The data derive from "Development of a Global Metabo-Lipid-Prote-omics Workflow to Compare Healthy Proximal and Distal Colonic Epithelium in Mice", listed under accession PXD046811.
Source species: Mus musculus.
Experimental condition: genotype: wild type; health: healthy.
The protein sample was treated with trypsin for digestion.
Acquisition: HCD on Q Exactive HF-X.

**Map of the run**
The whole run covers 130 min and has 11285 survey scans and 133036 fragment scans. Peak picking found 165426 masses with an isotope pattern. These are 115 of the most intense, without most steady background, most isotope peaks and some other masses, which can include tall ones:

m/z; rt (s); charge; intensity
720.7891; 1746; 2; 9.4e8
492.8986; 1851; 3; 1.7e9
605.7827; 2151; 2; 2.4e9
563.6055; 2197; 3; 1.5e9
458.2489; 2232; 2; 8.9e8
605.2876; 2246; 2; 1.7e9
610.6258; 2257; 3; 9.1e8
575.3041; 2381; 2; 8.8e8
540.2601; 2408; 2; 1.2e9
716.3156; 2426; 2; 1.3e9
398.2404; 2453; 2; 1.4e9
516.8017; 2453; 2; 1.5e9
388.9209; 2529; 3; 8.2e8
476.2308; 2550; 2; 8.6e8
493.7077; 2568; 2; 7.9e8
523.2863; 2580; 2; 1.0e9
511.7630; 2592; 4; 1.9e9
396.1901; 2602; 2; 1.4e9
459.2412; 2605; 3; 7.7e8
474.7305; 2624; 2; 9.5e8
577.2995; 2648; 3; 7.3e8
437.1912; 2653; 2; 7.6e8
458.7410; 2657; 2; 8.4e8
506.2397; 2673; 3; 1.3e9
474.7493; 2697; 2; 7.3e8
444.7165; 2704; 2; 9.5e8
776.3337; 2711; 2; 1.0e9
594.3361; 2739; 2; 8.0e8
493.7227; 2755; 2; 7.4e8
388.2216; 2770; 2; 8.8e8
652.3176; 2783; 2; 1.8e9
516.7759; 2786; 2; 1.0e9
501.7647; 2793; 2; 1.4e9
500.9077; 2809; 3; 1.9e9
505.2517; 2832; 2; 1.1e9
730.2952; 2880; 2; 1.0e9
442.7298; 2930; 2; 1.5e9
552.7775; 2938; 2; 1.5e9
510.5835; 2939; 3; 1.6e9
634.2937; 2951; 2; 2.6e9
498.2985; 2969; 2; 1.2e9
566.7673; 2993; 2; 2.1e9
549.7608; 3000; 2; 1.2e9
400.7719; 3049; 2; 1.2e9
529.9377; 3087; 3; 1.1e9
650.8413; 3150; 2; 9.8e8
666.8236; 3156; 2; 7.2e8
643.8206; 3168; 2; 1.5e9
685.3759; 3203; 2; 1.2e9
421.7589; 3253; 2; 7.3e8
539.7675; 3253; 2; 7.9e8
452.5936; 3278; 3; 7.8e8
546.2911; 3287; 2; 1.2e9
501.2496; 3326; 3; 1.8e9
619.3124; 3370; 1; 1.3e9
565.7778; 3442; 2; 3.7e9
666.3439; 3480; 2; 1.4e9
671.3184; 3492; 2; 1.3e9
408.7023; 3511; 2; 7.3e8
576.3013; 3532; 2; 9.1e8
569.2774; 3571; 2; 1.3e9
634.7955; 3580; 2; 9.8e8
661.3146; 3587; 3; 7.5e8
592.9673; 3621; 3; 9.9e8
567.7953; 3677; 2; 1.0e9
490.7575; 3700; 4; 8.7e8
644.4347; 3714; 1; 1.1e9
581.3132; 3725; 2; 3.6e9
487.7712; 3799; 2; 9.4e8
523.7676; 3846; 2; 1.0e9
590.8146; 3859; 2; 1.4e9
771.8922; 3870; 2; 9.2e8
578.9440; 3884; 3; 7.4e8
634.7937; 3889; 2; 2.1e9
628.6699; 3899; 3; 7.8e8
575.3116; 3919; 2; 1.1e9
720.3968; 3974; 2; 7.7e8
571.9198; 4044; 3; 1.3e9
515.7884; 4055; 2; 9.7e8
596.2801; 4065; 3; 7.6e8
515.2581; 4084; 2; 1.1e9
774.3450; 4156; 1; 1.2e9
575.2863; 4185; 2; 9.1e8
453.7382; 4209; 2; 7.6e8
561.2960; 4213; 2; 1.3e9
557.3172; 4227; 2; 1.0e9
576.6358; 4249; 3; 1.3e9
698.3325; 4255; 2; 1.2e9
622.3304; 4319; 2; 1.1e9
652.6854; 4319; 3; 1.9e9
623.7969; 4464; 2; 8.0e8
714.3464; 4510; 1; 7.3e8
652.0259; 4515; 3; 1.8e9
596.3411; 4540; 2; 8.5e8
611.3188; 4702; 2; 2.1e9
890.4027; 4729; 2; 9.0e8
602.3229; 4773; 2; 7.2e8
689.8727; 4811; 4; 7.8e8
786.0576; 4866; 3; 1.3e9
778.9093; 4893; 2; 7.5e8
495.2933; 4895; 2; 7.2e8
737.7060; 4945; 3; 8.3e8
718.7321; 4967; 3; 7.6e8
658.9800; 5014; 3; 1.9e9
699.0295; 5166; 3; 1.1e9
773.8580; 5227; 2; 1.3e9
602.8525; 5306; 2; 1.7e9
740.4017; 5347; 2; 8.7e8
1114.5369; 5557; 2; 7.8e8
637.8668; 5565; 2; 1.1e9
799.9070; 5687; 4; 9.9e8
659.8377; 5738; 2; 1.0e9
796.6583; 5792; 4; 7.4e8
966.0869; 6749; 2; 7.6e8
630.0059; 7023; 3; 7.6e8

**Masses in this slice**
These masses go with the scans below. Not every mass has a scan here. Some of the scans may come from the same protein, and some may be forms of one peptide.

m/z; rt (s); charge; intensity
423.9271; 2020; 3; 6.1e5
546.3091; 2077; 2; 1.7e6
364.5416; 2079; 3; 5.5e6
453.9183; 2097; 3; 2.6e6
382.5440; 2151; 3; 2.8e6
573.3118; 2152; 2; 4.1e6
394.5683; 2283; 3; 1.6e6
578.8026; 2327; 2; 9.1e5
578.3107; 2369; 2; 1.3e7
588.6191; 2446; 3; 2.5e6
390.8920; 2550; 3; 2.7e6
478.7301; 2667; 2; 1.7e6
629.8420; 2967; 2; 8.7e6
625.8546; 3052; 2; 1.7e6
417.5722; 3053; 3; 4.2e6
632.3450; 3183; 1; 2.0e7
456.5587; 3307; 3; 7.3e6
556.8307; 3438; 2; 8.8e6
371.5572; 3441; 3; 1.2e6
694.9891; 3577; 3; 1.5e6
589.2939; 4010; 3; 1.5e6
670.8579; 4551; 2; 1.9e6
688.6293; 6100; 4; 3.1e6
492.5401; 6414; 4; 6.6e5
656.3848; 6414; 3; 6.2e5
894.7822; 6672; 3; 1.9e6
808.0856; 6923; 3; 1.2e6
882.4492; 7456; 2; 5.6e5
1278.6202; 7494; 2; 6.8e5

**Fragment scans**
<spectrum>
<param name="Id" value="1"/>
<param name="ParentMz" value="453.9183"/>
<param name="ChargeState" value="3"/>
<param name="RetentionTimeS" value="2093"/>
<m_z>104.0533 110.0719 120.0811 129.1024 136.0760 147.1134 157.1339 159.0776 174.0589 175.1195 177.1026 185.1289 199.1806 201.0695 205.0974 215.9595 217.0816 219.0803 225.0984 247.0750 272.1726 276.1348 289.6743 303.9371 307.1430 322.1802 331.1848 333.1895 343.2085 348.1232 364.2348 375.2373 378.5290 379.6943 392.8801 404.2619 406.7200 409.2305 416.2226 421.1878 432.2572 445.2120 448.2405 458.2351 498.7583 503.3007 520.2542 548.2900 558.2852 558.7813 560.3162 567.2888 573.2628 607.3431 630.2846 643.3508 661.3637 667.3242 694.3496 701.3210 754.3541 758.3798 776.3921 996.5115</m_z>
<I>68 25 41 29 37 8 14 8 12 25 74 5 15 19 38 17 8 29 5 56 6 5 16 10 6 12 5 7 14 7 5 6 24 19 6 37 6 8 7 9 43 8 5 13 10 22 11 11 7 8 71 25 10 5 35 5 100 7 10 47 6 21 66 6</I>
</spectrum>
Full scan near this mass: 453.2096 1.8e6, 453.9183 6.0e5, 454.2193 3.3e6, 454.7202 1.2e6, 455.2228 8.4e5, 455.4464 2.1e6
Hits:
1) LLHSENYVTKR: high, 99%
Protein: Calcium-binding protein 39 (Cab39, Q06138)
Matched peaks: 136.0760 imm(Y), 404.2619 y3, 110.0719 imm(H), 567.2888 y9²⁺, 175.1195 y1, 378.5290 y9³⁺, 199.1806 a2, 498.7583 y8²⁺, 694.3496 b6, 558.7813 y9-NH3²⁺, 416.2226 y10³⁺, 558.2852 y9-H2O²⁺, 996.5115 y8, 364.2348 b3, 448.2405 parent-NH3³⁺
Probable second peptide in the scan: MDTGAGSIR (2+, m/z 454.22): 247.0750 b2, 348.1232 b3, 375.2373 y3, 432.2572 y4, 560.3162 y6, 661.3637 y7, 776.3921 y8

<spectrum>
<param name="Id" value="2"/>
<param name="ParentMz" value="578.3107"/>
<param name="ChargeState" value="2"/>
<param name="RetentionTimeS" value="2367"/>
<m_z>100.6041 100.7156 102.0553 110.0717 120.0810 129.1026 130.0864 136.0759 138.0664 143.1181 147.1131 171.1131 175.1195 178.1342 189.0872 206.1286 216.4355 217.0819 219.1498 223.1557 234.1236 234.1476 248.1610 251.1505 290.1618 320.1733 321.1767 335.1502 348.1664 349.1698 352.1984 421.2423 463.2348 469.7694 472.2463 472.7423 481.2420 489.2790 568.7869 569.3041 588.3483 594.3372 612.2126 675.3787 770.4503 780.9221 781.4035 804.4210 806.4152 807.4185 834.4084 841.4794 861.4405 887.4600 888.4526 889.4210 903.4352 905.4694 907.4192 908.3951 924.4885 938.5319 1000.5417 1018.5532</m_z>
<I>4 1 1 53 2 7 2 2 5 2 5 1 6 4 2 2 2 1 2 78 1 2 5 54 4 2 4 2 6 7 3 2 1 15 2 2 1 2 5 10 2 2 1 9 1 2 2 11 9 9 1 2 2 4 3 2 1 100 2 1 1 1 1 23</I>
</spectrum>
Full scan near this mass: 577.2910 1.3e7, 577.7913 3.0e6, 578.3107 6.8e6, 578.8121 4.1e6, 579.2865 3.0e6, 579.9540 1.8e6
Hits:
1) HITESVNSIR: high, 99%
Protein: 1-phosphatidylinositol 4,5-bisphosphate phosphodiesterase beta-3 (Plcb3, P51432)
Matched peaks: 905.4694 y8, 223.1557 a2, 251.1505 b2, 110.0717 imm(H), 1018.5532 y9, 804.4210 y7, 569.3041 parent-H2O²⁺, 675.3787 y6, 175.1195 y1, 887.4600 y8-H2O, 352.1984 b3, 489.2790 y4, 189.0872 internal ES-CO, 588.3483 y5, 481.2420 b4, 102.0553 imm(E), 463.2348 b4-H2O, 217.0819 internal ES, 1000.5417 y9-H2O

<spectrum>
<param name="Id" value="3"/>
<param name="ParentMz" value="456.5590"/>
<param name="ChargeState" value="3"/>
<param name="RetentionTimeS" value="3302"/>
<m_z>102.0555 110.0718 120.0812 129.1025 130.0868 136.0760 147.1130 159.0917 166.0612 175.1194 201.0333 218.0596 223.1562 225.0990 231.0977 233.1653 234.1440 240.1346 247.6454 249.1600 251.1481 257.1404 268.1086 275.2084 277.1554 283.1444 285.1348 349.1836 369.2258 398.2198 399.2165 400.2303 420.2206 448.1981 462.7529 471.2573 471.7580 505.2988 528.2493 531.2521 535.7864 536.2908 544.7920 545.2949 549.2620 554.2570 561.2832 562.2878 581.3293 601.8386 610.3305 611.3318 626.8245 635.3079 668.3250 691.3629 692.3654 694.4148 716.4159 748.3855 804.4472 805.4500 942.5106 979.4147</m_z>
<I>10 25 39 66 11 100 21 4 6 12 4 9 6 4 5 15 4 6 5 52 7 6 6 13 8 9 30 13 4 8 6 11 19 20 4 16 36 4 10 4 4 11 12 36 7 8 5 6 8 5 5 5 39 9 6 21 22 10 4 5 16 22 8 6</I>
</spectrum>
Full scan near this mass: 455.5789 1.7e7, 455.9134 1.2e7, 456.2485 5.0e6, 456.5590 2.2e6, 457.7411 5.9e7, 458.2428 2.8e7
Hits:
1) FIKWDEEASSR: fairly high, 90%
Protein: 1-phosphatidylinositol 4,5-bisphosphate phosphodiesterase beta-3 (Plcb3, P51432)
Matched peaks: 120.0812 imm(F), 420.2206 y4, 233.1653 a2, 349.1836 y3, 175.1194 y1, 102.0555 imm(E), 554.2570 y9²⁺, 549.2620 y5, 979.4147 y8, 531.2521 y5-H2O, 159.0917 imm(W)

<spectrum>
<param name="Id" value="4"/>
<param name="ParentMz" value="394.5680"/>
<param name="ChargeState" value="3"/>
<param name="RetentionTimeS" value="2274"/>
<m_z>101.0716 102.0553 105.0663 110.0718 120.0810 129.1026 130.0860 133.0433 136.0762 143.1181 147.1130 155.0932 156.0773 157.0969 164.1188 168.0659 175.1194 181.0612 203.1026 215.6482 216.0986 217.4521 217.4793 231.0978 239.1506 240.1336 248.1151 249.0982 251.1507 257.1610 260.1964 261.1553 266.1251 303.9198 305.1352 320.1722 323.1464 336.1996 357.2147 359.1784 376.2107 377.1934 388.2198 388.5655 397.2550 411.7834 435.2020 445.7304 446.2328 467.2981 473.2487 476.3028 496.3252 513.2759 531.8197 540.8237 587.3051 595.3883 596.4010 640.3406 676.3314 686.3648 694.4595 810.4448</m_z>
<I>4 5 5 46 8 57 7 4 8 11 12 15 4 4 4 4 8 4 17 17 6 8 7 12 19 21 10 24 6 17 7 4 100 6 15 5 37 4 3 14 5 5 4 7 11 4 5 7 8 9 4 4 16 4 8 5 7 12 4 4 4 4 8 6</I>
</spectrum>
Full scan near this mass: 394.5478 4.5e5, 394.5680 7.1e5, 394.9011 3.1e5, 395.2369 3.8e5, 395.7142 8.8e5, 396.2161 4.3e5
Hits:
1) TEEKVVVHLK: high, 99%
Protein: Dipeptidyl peptidase 1 (Ctsc, P97821)
Matched peaks: 129.1026 y1-H2O, 110.0718 imm(H), 203.1026 a2, 496.3252 y4, 147.1130 y1, 231.0978 b2, 595.3883 y5, 397.2550 y3, 467.2981 y8-H2O²⁺, 531.8197 y9-H2O²⁺, 694.4595 y6, 130.0860 y1-NH3, 388.5655 parent-H2O³⁺, 260.1964 y2, 587.3051 b5, 102.0553 imm(E), 540.8237 y9²⁺, 686.3648 b6, 476.3028 y8²⁺, 411.7834 y7²⁺, 357.2147 internal EKV

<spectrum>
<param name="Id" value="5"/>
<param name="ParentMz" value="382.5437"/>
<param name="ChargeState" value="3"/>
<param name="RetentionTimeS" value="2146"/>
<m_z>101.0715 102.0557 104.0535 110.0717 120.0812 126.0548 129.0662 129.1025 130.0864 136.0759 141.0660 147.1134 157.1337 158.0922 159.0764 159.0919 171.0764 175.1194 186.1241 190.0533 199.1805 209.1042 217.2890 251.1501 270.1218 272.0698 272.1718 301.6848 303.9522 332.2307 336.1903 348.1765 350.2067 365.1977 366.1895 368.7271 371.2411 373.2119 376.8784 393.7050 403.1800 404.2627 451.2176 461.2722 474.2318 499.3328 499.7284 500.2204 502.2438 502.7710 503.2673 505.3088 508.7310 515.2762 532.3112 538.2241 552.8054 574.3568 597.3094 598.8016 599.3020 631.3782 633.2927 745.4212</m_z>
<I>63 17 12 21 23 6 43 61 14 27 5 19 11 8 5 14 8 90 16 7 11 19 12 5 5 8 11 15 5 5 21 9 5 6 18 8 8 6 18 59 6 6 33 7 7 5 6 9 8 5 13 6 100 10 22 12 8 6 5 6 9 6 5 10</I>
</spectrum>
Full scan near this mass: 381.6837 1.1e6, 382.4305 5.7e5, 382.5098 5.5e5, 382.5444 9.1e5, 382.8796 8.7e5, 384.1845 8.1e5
Hits:
1) ESAINVAEGKK: fairly high, 90%
Protein: Stomatin-like protein 2, mitochondrial (Stoml2, Q99JB2)
Matched peaks: 129.1025 y1-H2O, 532.3112 y5, 147.1134 y1, 102.0557 a1, 130.0864 y1-NH3, 745.4212 y7, 515.2762 y5-NH3, 461.2722 y4, 373.2119 y7²⁺, 631.3782 y6, 332.2307 y3

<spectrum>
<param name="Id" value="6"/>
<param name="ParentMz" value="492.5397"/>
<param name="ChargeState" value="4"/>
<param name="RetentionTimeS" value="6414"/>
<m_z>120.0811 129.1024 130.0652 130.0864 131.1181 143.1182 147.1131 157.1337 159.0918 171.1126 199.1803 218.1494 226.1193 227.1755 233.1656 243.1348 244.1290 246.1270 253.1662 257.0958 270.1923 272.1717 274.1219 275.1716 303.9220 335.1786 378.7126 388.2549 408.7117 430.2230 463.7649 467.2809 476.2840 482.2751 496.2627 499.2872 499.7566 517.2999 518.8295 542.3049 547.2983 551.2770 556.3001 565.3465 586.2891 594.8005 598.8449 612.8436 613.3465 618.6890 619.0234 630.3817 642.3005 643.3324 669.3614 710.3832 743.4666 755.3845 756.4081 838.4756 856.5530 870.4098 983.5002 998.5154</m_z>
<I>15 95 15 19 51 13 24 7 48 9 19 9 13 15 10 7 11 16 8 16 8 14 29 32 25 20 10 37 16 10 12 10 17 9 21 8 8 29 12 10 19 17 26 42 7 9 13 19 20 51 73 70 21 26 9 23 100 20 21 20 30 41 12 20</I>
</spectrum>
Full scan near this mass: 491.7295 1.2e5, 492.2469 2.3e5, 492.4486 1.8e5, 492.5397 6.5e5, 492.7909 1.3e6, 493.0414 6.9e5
Hits:
1) LC[Carbamidomethyl]LRPDIDKILLEIGAK: high, 98%
Protein: 1-phosphatidylinositol 4,5-bisphosphate phosphodiesterase beta-3 (Plcb3, P51432)
Matched peaks: 743.4666 y7, 129.1024 y1-H2O, 619.0234 y16³⁺ isotope, 630.3817 y6, 618.6890 y16³⁺, 565.3465 y15³⁺, 388.2549 y4, 275.1716 y3, 856.5530 y8, 517.2999 y5, 274.1219 b2, 556.3001 b9²⁺, 147.1131 y1, 838.4756 b14-NH3²⁺, 755.3845 b6, 613.3465 b10²⁺ isotope, 612.8436 b10²⁺, 130.0864 y1-NH3, 199.1803 internal IL-CO, 547.2983 b9-H2O²⁺, 246.1270 a2, 227.1755 internal IL, 143.1182 internal IG-CO, 983.5002 b8, 244.1290 internal DK, 430.2230 internal C[Carbamidomethyl]LR, 482.2751 internal LRPD, 218.1494 y2, 171.1126 internal IG, 270.1923 internal LR, 499.2872 y5-H2O, 243.1348 internal LE

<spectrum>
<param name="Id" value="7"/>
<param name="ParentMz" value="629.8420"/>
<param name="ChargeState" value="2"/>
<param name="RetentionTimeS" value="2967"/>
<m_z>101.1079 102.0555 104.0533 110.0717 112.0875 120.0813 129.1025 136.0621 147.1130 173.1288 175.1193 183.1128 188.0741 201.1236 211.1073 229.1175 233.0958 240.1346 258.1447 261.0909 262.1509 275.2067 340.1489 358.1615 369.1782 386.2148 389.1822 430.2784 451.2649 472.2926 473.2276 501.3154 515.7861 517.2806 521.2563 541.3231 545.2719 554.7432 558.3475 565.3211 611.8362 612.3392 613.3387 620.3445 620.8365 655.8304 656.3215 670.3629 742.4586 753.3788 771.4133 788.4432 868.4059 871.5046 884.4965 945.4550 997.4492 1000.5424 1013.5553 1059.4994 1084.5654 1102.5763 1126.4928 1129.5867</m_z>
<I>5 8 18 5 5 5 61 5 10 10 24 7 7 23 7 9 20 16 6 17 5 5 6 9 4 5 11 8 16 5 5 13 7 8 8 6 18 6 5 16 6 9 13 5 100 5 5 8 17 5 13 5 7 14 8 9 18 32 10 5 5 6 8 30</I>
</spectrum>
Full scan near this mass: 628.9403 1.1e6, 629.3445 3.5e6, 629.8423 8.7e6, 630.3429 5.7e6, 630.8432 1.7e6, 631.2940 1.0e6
Hits:
1) EVELTEINRR: high, 99%
Protein: 1-phosphatidylinositol 4,5-bisphosphate phosphodiesterase beta-3 (Plcb3, P51432)
Matched peaks: 620.8365 parent-H2O²⁺, 175.1193 y1, 201.1236 a2, 565.3211 y9²⁺, 451.2649 y7²⁺, 771.4133 y6-NH3, 229.1175 b2, 358.1615 b3, 102.0555 a1, 884.4965 y7-NH3, 670.3629 y5-NH3, 515.7861 y8²⁺, 211.1073 b2-H2O, 340.1489 b3-H2O, 541.3231 y4-NH3, 558.3475 y4, 788.4432 y6, 473.2276 internal ELTE, 112.0875 imm(R-NH3), 1084.5654 b9
Probable second peptide in the scan: KEEELQAALAR (2+, m/z 629.34): 258.1447 b2, 430.2784 y4, 501.3154 y5, 742.4586 y7, 871.5046 y8, 1000.5424 y9, 1129.5867 y10

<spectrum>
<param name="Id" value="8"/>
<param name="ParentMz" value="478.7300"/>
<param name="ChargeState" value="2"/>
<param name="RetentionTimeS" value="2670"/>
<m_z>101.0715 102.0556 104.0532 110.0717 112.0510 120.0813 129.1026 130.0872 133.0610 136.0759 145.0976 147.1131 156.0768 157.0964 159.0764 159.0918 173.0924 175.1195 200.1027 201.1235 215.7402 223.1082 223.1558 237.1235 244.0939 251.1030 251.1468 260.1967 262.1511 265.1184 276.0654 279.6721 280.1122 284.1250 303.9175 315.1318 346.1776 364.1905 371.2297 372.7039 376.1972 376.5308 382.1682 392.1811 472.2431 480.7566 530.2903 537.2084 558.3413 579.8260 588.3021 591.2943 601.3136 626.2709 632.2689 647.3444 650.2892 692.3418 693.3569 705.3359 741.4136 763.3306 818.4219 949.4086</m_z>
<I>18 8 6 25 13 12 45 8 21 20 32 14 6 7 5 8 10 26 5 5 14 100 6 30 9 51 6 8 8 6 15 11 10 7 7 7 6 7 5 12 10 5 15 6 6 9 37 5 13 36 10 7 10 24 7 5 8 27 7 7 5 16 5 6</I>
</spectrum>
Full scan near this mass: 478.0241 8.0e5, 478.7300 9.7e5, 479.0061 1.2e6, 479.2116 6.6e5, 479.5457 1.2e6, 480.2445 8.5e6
Hits:
1) TYTMEGVR: fairly high, 90%
Protein: Kinesin-like protein KIF3B (Kif3b, Q61771)
Matched peaks: 237.1235 a2, 692.3418 y6, 175.1195 y1, 136.0759 imm(Y), 102.0556 imm(E), 591.2943 y5, 104.0532 imm(M), 265.1184 b2

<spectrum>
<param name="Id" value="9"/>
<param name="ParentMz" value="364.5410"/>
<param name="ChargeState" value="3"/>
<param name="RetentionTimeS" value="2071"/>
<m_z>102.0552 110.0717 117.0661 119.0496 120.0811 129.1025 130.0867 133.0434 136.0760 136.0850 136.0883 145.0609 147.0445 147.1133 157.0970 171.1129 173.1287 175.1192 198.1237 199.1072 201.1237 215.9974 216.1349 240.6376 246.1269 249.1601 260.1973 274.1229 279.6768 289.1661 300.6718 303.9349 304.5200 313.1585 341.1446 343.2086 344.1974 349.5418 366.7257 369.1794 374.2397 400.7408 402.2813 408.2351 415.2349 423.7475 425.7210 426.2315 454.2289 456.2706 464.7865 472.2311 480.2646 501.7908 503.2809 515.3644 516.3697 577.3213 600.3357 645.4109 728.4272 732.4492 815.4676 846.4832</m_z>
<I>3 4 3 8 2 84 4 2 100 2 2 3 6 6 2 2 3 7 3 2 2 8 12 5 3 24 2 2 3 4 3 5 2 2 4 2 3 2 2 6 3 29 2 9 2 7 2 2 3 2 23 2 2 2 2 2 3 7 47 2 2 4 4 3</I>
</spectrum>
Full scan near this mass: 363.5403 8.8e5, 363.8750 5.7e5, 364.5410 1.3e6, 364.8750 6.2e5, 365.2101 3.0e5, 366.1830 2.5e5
Hits:
1) YISKPENLK: high, 99%
Protein: Calcium-binding protein 39 (Cab39, Q06138) (or a close relative)
Matched peaks: 136.0760 imm(Y), 129.1025 y1-H2O, 600.3357 y5, 249.1601 a2, 216.1349 internal SK, 408.2351 y7²⁺, 147.1133 y1, 815.4676 y7, 341.1446 internal PEN, 130.0867 y1-NH3, 300.6718 y5²⁺, 374.2397 y3, 198.1237 internal SK-H2O, 102.0552 imm(E), 454.2289 internal PENL, 173.1287 internal IS-CO, 728.4272 y6, 503.2809 y4, 260.1973 y2, 201.1237 internal IS

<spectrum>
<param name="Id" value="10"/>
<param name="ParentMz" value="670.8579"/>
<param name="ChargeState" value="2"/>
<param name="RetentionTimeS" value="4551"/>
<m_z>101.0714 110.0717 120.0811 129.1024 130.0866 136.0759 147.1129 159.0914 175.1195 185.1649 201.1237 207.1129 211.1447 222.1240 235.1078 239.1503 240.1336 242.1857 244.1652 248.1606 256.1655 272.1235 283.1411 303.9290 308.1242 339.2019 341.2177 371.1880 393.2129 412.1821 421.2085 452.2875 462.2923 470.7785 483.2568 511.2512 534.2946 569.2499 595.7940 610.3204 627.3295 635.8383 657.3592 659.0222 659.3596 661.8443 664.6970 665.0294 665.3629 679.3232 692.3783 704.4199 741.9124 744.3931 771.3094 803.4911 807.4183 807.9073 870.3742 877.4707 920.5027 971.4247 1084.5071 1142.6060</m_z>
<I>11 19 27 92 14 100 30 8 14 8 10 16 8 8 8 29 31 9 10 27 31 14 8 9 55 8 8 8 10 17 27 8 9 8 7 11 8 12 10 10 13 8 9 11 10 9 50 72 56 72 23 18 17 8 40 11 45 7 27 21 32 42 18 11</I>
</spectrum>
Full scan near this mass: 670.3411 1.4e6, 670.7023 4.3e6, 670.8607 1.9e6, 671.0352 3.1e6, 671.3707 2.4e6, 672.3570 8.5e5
Hits:
1) SGYLLKPEFMR: high, 99%
Protein: 1-phosphatidylinositol 4,5-bisphosphate phosphodiesterase beta-3 (Plcb3, P51432)
Matched peaks: 136.0759 imm(Y), 679.3232 y5, 308.1242 b3, 807.4183 y6, 920.5027 y7, 421.2085 b4, 120.0811 imm(F), 175.1195 y1, 393.2129 a4, 661.8443 parent-H2O²⁺, 534.2946 b5

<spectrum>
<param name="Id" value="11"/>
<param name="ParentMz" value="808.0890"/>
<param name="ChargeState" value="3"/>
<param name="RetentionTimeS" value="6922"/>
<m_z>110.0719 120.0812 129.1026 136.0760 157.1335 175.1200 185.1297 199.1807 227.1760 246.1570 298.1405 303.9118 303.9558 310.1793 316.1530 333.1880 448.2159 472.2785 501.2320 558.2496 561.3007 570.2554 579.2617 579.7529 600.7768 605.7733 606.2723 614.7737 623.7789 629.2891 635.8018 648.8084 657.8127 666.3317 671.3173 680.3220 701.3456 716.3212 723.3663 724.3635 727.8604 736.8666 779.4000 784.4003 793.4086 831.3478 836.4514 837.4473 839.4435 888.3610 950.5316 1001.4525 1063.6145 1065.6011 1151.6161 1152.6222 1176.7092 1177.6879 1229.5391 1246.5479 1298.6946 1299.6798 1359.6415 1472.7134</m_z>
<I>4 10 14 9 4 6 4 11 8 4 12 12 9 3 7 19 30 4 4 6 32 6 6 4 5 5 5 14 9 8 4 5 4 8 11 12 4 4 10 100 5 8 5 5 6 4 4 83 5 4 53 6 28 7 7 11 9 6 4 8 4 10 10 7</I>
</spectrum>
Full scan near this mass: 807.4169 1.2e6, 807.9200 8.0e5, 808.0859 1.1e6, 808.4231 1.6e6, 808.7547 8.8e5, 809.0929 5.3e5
Hits:
1) ADKDQASDGLSSALLILYLDSAR: high, 99%
Protein: Extended synaptotagmin-2 (Esyt2, Q3TZZ7)
Matched peaks: 724.3635 y6, 837.4473 y7, 950.5316 y8, 561.3007 y5, 448.2159 y4, 1063.6145 y9, 333.1880 y3, 614.7737 b13-H2O²⁺, 298.1405 b3-NH3, 680.3220 b14²⁺, 671.3173 b14-H2O²⁺, 199.1807 internal LL-CO, 1359.6415 b14, 1176.7092 y10, 623.7789 b13²⁺, 136.0760 imm(Y), 227.1760 internal LL, 1246.5479 b13, 736.8666 b15²⁺, 629.2891 b6, 316.1530 internal LDS, 1472.7134 b15, 579.2617 b12-H2O²⁺, 175.1200 y1, 1001.4525 b10, 793.4086 b16²⁺, 558.2496 b5, 727.8604 b15-H2O²⁺, 784.4003 b16-H2O²⁺, 888.3610 b9, 831.3478 b8, 501.2320 b10²⁺, 579.7529 b12-NH3²⁺, 185.1297 internal AL, 157.1335 internal AL-CO, 246.1570 y2, 1229.5391 b13-NH3, 716.3212 b7

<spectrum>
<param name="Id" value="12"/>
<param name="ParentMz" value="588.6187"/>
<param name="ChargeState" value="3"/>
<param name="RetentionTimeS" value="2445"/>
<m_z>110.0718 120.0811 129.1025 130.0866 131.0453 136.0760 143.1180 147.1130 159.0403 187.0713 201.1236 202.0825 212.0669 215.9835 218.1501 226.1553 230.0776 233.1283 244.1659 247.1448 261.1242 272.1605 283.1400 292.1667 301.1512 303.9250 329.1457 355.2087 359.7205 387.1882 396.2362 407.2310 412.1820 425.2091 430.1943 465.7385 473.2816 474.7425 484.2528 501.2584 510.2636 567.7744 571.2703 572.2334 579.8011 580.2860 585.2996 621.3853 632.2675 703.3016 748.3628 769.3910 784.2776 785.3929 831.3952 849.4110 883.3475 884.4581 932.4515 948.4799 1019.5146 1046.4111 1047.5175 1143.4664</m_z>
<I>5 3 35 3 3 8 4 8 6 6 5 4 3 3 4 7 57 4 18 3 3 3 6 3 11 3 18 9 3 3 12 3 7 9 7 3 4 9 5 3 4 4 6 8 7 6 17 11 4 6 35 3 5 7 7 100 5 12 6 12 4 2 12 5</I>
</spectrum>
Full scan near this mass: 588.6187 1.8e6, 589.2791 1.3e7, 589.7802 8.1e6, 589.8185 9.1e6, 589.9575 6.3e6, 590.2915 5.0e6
Hits:
1) RAPAPKPYVC[Carbamidomethyl]MEC[Carbamidomethyl]GK: fairly high, 90%
Protein: Zinc finger protein 787 (Znf787, Q8BIF9)
Matched peaks: 129.1025 y1-H2O, 396.2362 b4, 621.3853 b6, 147.1130 y1, 136.0760 imm(Y), 572.2334 y9²⁺, 1143.4664 y9, 883.3475 y7, 784.2776 y6, 130.0866 y1-NH3, 247.1448 b5²⁺, 359.7205 b7²⁺, 1046.4111 y8
Probable second peptide in the scan: KYVSQYYPK (2+, m/z 588.31): 244.1659 y2, 292.1667 b2, 407.2310 y3, 769.3910 b6, 884.4581 y7, 932.4515 b7, 1047.5175 y8

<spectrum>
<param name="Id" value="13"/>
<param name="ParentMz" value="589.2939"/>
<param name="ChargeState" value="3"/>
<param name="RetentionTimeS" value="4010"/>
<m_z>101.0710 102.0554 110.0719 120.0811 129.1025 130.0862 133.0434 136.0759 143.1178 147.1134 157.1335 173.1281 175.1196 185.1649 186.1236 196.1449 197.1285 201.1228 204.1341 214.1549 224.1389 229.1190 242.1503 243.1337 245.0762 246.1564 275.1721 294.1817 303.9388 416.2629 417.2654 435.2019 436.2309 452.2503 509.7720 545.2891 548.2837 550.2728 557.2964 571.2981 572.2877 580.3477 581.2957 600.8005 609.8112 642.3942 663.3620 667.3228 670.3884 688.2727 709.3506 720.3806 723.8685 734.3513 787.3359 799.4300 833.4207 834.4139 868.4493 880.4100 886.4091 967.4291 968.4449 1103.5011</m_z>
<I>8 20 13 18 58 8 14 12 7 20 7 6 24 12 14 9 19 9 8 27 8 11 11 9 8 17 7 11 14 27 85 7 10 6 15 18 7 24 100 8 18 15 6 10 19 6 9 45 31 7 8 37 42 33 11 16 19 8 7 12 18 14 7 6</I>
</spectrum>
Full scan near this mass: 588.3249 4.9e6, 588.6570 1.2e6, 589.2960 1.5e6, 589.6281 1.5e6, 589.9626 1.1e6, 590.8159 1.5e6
Hits:
1) RVETALESC[Carbamidomethyl]GLNFNR: high, 99%
Protein: 1-phosphatidylinositol 4,5-bisphosphate phosphodiesterase beta-3 (Plcb3, P51432)
Matched peaks: 557.2964 b5, 720.3806 y6, 670.3884 b6, 550.2728 y4, 175.1196 y1, 102.0554 imm(E), 120.0811 b2-NH3²⁺, 799.4300 b7, 967.4291 y8, 133.0434 imm(C(cam)), 880.4100 y7, 436.2309 y3, 663.3620 y5, 868.4493 b8-H2O, 1103.5011 b10, 642.3942 a6

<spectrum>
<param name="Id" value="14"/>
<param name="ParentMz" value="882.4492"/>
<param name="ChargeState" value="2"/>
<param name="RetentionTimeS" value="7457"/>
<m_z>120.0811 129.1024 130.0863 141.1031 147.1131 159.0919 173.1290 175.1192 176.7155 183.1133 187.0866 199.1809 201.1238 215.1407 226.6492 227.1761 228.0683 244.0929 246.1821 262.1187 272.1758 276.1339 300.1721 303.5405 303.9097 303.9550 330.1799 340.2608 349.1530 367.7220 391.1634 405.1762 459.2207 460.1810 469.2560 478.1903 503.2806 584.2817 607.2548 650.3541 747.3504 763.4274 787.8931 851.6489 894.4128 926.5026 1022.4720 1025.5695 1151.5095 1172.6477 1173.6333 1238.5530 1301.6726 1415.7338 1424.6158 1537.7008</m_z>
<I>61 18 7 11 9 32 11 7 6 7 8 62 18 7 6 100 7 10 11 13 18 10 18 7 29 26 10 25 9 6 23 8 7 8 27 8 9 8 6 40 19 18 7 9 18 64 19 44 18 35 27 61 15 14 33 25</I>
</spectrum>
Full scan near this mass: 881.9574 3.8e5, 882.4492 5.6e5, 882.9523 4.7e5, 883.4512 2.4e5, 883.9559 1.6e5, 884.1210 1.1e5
Hits:
1) IILWSEQFYDFFR: fairly high, 90%
Protein: Calcium-binding protein 39 (Cab39, Q06138)
Matched peaks: 227.1761 b2, 199.1809 a2, 120.0811 imm(F), 1238.5530 y9, 1424.6158 y10, 159.0919 imm(W), 469.2560 y3, 340.2608 b3, 1537.7008 y11, 1022.4720 y7, 747.3504 y5, 272.1758 internal LW-CO, 894.4128 y6, 300.1721 internal LW, 1151.5095 y8, 276.1339 internal QF, 584.2817 y4, 405.1762 internal EQF, 175.1192 y1
Probable second peptide in the scan: ISFNEFVYIFQEVK (2+, m/z 881.96): 147.1131 y1, 201.1238 b2, 246.1821 y2, 503.2806 y4, 650.3541 y5, 926.5026 y7, 1025.5695 y8, 1301.6726 y10

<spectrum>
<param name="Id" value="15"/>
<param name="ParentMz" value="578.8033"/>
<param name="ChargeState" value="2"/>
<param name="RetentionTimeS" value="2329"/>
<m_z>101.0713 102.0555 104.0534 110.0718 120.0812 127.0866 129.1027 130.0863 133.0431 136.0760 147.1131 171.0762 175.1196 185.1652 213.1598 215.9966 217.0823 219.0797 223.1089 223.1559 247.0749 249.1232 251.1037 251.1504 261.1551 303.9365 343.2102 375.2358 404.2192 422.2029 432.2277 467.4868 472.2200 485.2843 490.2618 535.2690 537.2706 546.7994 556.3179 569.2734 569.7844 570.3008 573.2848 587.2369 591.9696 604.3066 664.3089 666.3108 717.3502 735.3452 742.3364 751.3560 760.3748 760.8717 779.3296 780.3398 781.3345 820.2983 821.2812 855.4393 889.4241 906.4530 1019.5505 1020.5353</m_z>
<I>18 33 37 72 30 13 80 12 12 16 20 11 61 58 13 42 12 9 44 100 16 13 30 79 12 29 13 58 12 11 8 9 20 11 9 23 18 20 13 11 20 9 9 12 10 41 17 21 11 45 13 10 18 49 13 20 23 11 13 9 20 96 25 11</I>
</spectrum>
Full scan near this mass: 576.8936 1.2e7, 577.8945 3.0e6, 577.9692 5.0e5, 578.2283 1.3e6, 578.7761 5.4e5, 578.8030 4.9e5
Compared with scan 2, this peptide measures about 0.99 Da heavier. The peaks in common include scan 2's b2 and y1. Shifted by that mass: that scan's y4 to 490.2618, y8 to 906.4530.
Hits:
1) HITESVN[Deamidated]SIR: high, 99%
Protein: 1-phosphatidylinositol 4,5-bisphosphate phosphodiesterase beta-3 (Plcb3, P51432)
Matched peaks: 223.1559 a2, 906.4530 y8, 251.1504 b2, 110.0718 imm(H), 175.1196 y1, 375.2358 y3, 102.0555 imm(E), 889.4241 y8-NH3, 490.2618 y4

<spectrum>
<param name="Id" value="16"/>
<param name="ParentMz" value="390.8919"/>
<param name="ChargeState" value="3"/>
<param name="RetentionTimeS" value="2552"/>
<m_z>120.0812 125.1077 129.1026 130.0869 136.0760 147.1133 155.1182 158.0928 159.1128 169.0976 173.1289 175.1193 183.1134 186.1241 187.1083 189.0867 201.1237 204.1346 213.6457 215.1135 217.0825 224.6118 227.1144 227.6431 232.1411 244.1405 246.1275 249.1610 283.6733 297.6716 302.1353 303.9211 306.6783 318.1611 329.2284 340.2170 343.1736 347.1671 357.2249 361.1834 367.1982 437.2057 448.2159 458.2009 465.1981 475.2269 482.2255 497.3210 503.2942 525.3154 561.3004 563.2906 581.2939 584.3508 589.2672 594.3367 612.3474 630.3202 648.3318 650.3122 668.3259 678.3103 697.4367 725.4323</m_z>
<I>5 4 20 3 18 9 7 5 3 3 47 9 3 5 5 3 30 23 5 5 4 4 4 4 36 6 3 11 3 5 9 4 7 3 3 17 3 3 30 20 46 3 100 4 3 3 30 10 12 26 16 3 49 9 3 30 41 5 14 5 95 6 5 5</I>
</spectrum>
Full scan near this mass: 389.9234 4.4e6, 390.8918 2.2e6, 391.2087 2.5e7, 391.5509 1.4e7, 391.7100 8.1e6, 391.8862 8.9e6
Hits:
1) LKLQVNQDGR: fairly high, 90%
Protein: 1-phosphatidylinositol 4,5-bisphosphate phosphodiesterase beta-3 (Plcb3, P51432)
Matched peaks: 232.1411 y2, 175.1193 y1, 158.0928 y1-NH3, 215.1135 y2-NH3, 458.2009 y4-NH3, 347.1671 y3, 589.2672 y5, 475.2269 y4
Probable second peptide in the scan: SRLPASLSEGR (3+, m/z 391.55): 244.1405 b2, 357.2249 b3, 361.1834 y3, 448.2159 y4, 525.3154 b5, 561.3004 y5, 612.3474 b6, 648.3318 y6, 725.4323 b7

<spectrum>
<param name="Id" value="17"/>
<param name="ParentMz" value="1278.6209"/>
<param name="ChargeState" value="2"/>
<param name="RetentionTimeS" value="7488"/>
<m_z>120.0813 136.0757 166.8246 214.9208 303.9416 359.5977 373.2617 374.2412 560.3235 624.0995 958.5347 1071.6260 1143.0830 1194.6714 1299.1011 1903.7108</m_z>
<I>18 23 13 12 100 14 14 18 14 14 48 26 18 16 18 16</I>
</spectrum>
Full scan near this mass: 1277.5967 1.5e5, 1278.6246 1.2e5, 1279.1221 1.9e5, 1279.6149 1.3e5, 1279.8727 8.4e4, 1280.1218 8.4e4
Hits:
1) AC[Carbamidomethyl]DLPAWVHFPDTERAEWLNK at M+1: low, 60%
Protein: Extended synaptotagmin-2 (Esyt2, Q3TZZ7), if the peptide is right
Matched peaks: 374.2412 y3, 120.0813 imm(F), 560.3235 y4

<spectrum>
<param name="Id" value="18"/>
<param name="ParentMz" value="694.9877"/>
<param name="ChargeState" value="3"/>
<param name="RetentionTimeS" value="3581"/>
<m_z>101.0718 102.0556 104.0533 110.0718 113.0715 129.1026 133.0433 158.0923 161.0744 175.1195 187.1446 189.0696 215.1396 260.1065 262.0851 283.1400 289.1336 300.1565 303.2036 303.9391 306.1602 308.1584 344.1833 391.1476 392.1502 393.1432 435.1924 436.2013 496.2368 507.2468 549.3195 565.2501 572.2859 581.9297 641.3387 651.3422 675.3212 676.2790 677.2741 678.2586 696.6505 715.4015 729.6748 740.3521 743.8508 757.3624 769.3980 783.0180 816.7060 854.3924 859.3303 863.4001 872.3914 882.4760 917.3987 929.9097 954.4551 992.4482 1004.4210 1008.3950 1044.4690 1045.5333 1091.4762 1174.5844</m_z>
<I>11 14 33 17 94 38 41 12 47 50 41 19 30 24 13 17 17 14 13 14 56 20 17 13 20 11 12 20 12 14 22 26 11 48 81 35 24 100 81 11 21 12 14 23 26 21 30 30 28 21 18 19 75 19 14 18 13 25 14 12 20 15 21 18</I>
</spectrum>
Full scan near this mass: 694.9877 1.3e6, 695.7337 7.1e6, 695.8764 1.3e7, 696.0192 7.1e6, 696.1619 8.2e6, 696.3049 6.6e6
Hits:
1) IHAVGAPSVC[Carbamidomethyl]SSC[Carbamidomethyl]GQSFYR: fairly high, 90%
Protein: Zinc finger protein 787 (Znf787, Q8BIF9)
Matched peaks: 872.3914 y16-H2O²⁺, 175.1195 y1, 133.0433 imm(C(cam)), 740.3521 y6-NH3, 549.3195 b6, 1091.4762 y9, 757.3624 y6, 110.0718 imm(H), 1004.4210 y8, 917.3987 y7, 158.0923 y1-NH3, 715.4015 b8-H2O, 572.2859 y4, 101.0718 imm(Q)
Probable second peptide in the scan: TIEYLQPNPASR (2+, m/z 694.86): 215.1396 b2, 344.1833 b3, 507.2468 b4, 641.3387 y6, 769.3980 y7, 1174.5844 y10

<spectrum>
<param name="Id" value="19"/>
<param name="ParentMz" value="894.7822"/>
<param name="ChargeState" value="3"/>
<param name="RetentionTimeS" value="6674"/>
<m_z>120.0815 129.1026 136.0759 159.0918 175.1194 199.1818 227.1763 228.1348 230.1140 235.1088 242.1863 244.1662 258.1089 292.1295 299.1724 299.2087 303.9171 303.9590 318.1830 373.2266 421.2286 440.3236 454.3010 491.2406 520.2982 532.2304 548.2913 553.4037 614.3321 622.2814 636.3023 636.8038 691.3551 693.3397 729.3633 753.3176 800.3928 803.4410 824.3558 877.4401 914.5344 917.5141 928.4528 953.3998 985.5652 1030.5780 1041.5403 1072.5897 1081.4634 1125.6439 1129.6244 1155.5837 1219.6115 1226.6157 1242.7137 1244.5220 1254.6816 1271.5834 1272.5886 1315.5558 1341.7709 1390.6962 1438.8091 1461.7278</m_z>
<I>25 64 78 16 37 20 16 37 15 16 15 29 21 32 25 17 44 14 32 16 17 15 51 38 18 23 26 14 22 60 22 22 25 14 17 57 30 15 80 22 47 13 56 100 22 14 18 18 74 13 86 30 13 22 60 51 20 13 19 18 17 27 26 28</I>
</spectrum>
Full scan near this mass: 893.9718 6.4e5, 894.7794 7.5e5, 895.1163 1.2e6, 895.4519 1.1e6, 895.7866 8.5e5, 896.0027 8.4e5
Hits:
1) IKLVVTQEDVELAYQEAMMNMAR: high, 99%
Protein: Selenide, water dikinase 1 (Sephs1, Q8BH69)
Matched peaks: 953.3998 y8, 824.3558 y7, 136.0759 imm(Y), 1081.4634 y9, 622.2814 y5, 753.3176 y6, 1244.5220 y10, 491.2406 y4, 175.1194 y1, 1438.8091 b13, 532.2304 y9-H2O²⁺, 1254.6816 b11, 1315.5558 y11, 440.3236 internal KLVV, 242.1863 b2, 553.4037 b5, 1125.6439 b10
Probable second peptide in the scan: LFGMVLGSAPYTVPLPK (2+, m/z 895.49): 244.1662 y2, 318.1830 b3, 454.3010 y4, 548.2913 b5, 914.5344 y8, 985.5652 y9, 1129.6244 y11, 1242.7137 y12, 1341.7709 y13

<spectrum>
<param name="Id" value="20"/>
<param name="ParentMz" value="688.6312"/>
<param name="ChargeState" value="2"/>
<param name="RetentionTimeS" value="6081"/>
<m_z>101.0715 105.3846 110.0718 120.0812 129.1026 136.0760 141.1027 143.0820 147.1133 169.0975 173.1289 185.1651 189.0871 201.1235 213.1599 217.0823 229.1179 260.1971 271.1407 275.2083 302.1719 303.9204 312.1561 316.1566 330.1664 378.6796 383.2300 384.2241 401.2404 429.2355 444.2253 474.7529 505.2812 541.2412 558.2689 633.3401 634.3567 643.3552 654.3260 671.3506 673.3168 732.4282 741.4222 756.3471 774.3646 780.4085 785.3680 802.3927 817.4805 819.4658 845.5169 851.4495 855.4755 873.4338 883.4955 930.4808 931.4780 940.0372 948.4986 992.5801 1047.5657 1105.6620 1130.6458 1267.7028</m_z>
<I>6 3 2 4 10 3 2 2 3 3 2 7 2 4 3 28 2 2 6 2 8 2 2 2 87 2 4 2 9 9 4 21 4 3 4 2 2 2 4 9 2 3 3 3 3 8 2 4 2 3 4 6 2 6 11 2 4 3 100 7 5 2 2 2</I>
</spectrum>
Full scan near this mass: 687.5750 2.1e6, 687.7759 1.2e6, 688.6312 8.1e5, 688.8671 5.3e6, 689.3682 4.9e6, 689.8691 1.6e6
Hits: unidentified
A peptide near this m/z would explain some peaks: SKDDQVTVIGAGVTLHEALAAAESLKK (4+, m/z 688.62): 147.1133 y1, 275.2083 y2, 673.3168 b6, 774.3646 b7, 817.4805 y8, 873.4338 b8, 1130.6458 y11, 1267.7028 y12

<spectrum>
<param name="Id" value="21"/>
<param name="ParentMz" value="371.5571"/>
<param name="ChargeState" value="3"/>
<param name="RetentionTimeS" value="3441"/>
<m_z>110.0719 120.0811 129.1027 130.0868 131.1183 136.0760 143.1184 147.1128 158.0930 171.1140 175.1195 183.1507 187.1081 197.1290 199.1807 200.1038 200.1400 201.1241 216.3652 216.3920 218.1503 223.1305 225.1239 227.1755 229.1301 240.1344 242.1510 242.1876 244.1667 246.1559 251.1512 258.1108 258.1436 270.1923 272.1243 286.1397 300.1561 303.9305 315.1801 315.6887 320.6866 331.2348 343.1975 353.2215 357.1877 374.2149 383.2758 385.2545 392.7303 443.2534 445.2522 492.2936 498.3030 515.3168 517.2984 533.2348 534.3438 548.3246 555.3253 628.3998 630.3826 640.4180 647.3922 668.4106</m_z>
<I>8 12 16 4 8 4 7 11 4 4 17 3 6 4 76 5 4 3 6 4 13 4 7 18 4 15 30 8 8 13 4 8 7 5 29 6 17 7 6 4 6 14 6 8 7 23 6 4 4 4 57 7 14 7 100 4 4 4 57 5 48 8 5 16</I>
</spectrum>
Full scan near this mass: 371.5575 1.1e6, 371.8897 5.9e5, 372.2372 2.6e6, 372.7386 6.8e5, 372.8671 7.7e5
Hits:
1) RLLDGLAQAR: high, 99%
Protein: 1-phosphatidylinositol 4,5-bisphosphate phosphodiesterase beta-3 (Plcb3, P51432)
Matched peaks: 445.2522 y4, 555.3253 b5, 242.1510 internal GLA, 374.2149 y3, 175.1195 y1, 668.4106 b6, 498.3030 b4, 246.1559 y2, 640.4180 a6, 357.1877 y3-NH3, 286.1397 internal LDG, 383.2758 b3, 270.1923 b2, 229.1301 y2-NH3, 223.1305 y4²⁺, 158.0930 y1-NH3

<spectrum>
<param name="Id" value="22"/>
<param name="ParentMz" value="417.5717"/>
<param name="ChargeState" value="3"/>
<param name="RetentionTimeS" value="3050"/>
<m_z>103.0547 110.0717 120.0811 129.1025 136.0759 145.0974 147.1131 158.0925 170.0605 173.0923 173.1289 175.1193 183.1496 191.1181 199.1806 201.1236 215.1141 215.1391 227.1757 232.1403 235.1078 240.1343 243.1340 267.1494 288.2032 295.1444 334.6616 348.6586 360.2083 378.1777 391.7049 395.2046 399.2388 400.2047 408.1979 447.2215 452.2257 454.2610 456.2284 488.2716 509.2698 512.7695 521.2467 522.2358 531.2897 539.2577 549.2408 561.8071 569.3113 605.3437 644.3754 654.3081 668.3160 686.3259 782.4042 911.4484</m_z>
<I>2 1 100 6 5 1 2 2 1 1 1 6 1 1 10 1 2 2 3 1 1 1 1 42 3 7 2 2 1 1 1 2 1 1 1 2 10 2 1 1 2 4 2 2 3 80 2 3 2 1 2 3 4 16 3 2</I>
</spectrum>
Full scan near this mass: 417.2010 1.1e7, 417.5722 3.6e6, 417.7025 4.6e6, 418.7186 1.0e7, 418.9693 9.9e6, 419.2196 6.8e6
Hits:
1) LLIEKYETNK: fairly high, 90%
Protein: 1-phosphatidylinositol 4,5-bisphosphate phosphodiesterase beta-3 (Plcb3, P51432)
Matched peaks: 199.1806 a2, 129.1025 y1-H2O, 136.0759 imm(Y), 512.7695 y8²⁺, 782.4042 y6, 654.3081 y5, 227.1757 b2, 911.4484 y7, 569.3113 y9²⁺, 147.1131 y1, 447.2215 y7-H2O²⁺, 391.7049 y6²⁺, 173.0923 y3-NH3²⁺, 456.2284 y7²⁺
Probable second peptide in the scan: FFSGYGR (2+, m/z 417.20): 175.1193 y1, 232.1403 y2, 295.1444 b2, 395.2046 y3, 452.2257 y4, 539.2577 y5, 686.3259 y6

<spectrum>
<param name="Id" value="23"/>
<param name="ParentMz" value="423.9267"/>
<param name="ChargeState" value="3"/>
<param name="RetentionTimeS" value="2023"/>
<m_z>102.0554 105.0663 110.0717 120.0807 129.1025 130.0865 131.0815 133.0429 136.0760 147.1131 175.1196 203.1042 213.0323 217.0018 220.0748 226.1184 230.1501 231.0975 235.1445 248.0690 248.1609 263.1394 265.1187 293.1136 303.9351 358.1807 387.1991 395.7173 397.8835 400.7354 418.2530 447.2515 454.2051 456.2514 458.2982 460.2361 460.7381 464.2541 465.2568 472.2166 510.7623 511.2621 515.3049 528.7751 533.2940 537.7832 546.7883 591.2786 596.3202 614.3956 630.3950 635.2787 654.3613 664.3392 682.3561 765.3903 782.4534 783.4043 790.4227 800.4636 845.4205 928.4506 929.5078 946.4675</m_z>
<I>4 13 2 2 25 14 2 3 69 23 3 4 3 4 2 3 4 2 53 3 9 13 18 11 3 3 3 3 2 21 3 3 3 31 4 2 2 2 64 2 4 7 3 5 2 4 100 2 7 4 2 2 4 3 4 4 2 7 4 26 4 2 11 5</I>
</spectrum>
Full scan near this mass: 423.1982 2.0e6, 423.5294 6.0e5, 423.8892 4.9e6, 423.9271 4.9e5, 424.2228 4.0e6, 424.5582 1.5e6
Hits:
1) LRGEINKVVNK: fairly high, 90%
Protein: RuvB-like 1 (Ruvbl1, P60122)
Matched peaks: 456.2514 b4, 129.1025 y1-H2O, 147.1131 y1, 130.0865 y1-NH3, 102.0554 imm(E), 230.1501 y4²⁺, 418.2530 parent-NH3³⁺, 131.0815 y2²⁺

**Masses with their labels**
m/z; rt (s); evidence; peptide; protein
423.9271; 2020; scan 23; LRGEINKVVNK; Ruvbl1
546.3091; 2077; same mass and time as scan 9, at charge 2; YISKPENLK; Cab39 (or a close relative)
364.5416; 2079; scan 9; YISKPENLK; Cab39 (or a close relative)
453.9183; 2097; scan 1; LLHSENYVTKR; Cab39
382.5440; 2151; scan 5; ESAINVAEGKK; Stoml2
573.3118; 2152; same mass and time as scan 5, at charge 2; ESAINVAEGKK; Stoml2
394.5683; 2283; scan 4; TEEKVVVHLK; Ctsc
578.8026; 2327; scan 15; HITESVN[Deamidated]SIR; Plcb3
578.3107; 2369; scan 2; HITESVNSIR; Plcb3
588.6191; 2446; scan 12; RAPAPKPYVC[Carbamidomethyl]MEC[Carbamidomethyl]GK; Znf787
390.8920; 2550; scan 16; LKLQVNQDGR; Plcb3
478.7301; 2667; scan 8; TYTMEGVR; Kif3b
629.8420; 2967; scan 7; EVELTEINRR; Plcb3
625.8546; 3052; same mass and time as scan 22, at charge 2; LLIEKYETNK; Plcb3
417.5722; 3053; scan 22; LLIEKYETNK; Plcb3
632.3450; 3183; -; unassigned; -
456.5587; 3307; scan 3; FIKWDEEASSR; Plcb3
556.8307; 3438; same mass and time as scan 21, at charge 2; RLLDGLAQAR; Plcb3
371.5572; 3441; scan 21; RLLDGLAQAR; Plcb3
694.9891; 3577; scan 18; IHAVGAPSVC[Carbamidomethyl]SSC[Carbamidomethyl]GQSFYR; Znf787
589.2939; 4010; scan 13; RVETALESC[Carbamidomethyl]GLNFNR; Plcb3
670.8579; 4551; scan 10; SGYLLKPEFMR; Plcb3
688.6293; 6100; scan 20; unassigned; -
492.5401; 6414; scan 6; LC[Carbamidomethyl]LRPDIDKILLEIGAK; Plcb3
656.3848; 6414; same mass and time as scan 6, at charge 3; LC[Carbamidomethyl]LRPDIDKILLEIGAK; Plcb3
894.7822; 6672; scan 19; IKLVVTQEDVELAYQEAMMNMAR; Sephs1
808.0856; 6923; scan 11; ADKDQASDGLSSALLILYLDSAR; Esyt2
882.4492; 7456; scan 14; IILWSEQFYDFFR; Cab39
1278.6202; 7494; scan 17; AC[Carbamidomethyl]DLPAWVHFPDTERAEWLNK at M+1 (uncertain); Esyt2, if the peptide is right

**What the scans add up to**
- Scans 1, 9 and 14: 3 peptides of Calcium-binding protein 39 (Cab39, Q06138). These scans cover residues 159-171, 217-227 and 249-257 of its 341 residues. 1 of the peptides could also come from a close relative.
- Scans 2, 3, 6, 7, 10, 13, 15, 16, 21 and 22: 9 peptides of 1-phosphatidylinositol 4,5-bisphosphate phosphodiesterase beta-3 (Plcb3, P51432). These scans cover residues 28-38, 160-169, 185-199, 220-236, 274-283, 697-707, 992-1001 and 1118-1137 of its 1234 residues.
- Scans 12 and 18: 2 peptides of Zinc finger protein 787 (Znf787, Q8BIF9). These scans cover residues 273-287 and 338-356 of its 381 residues.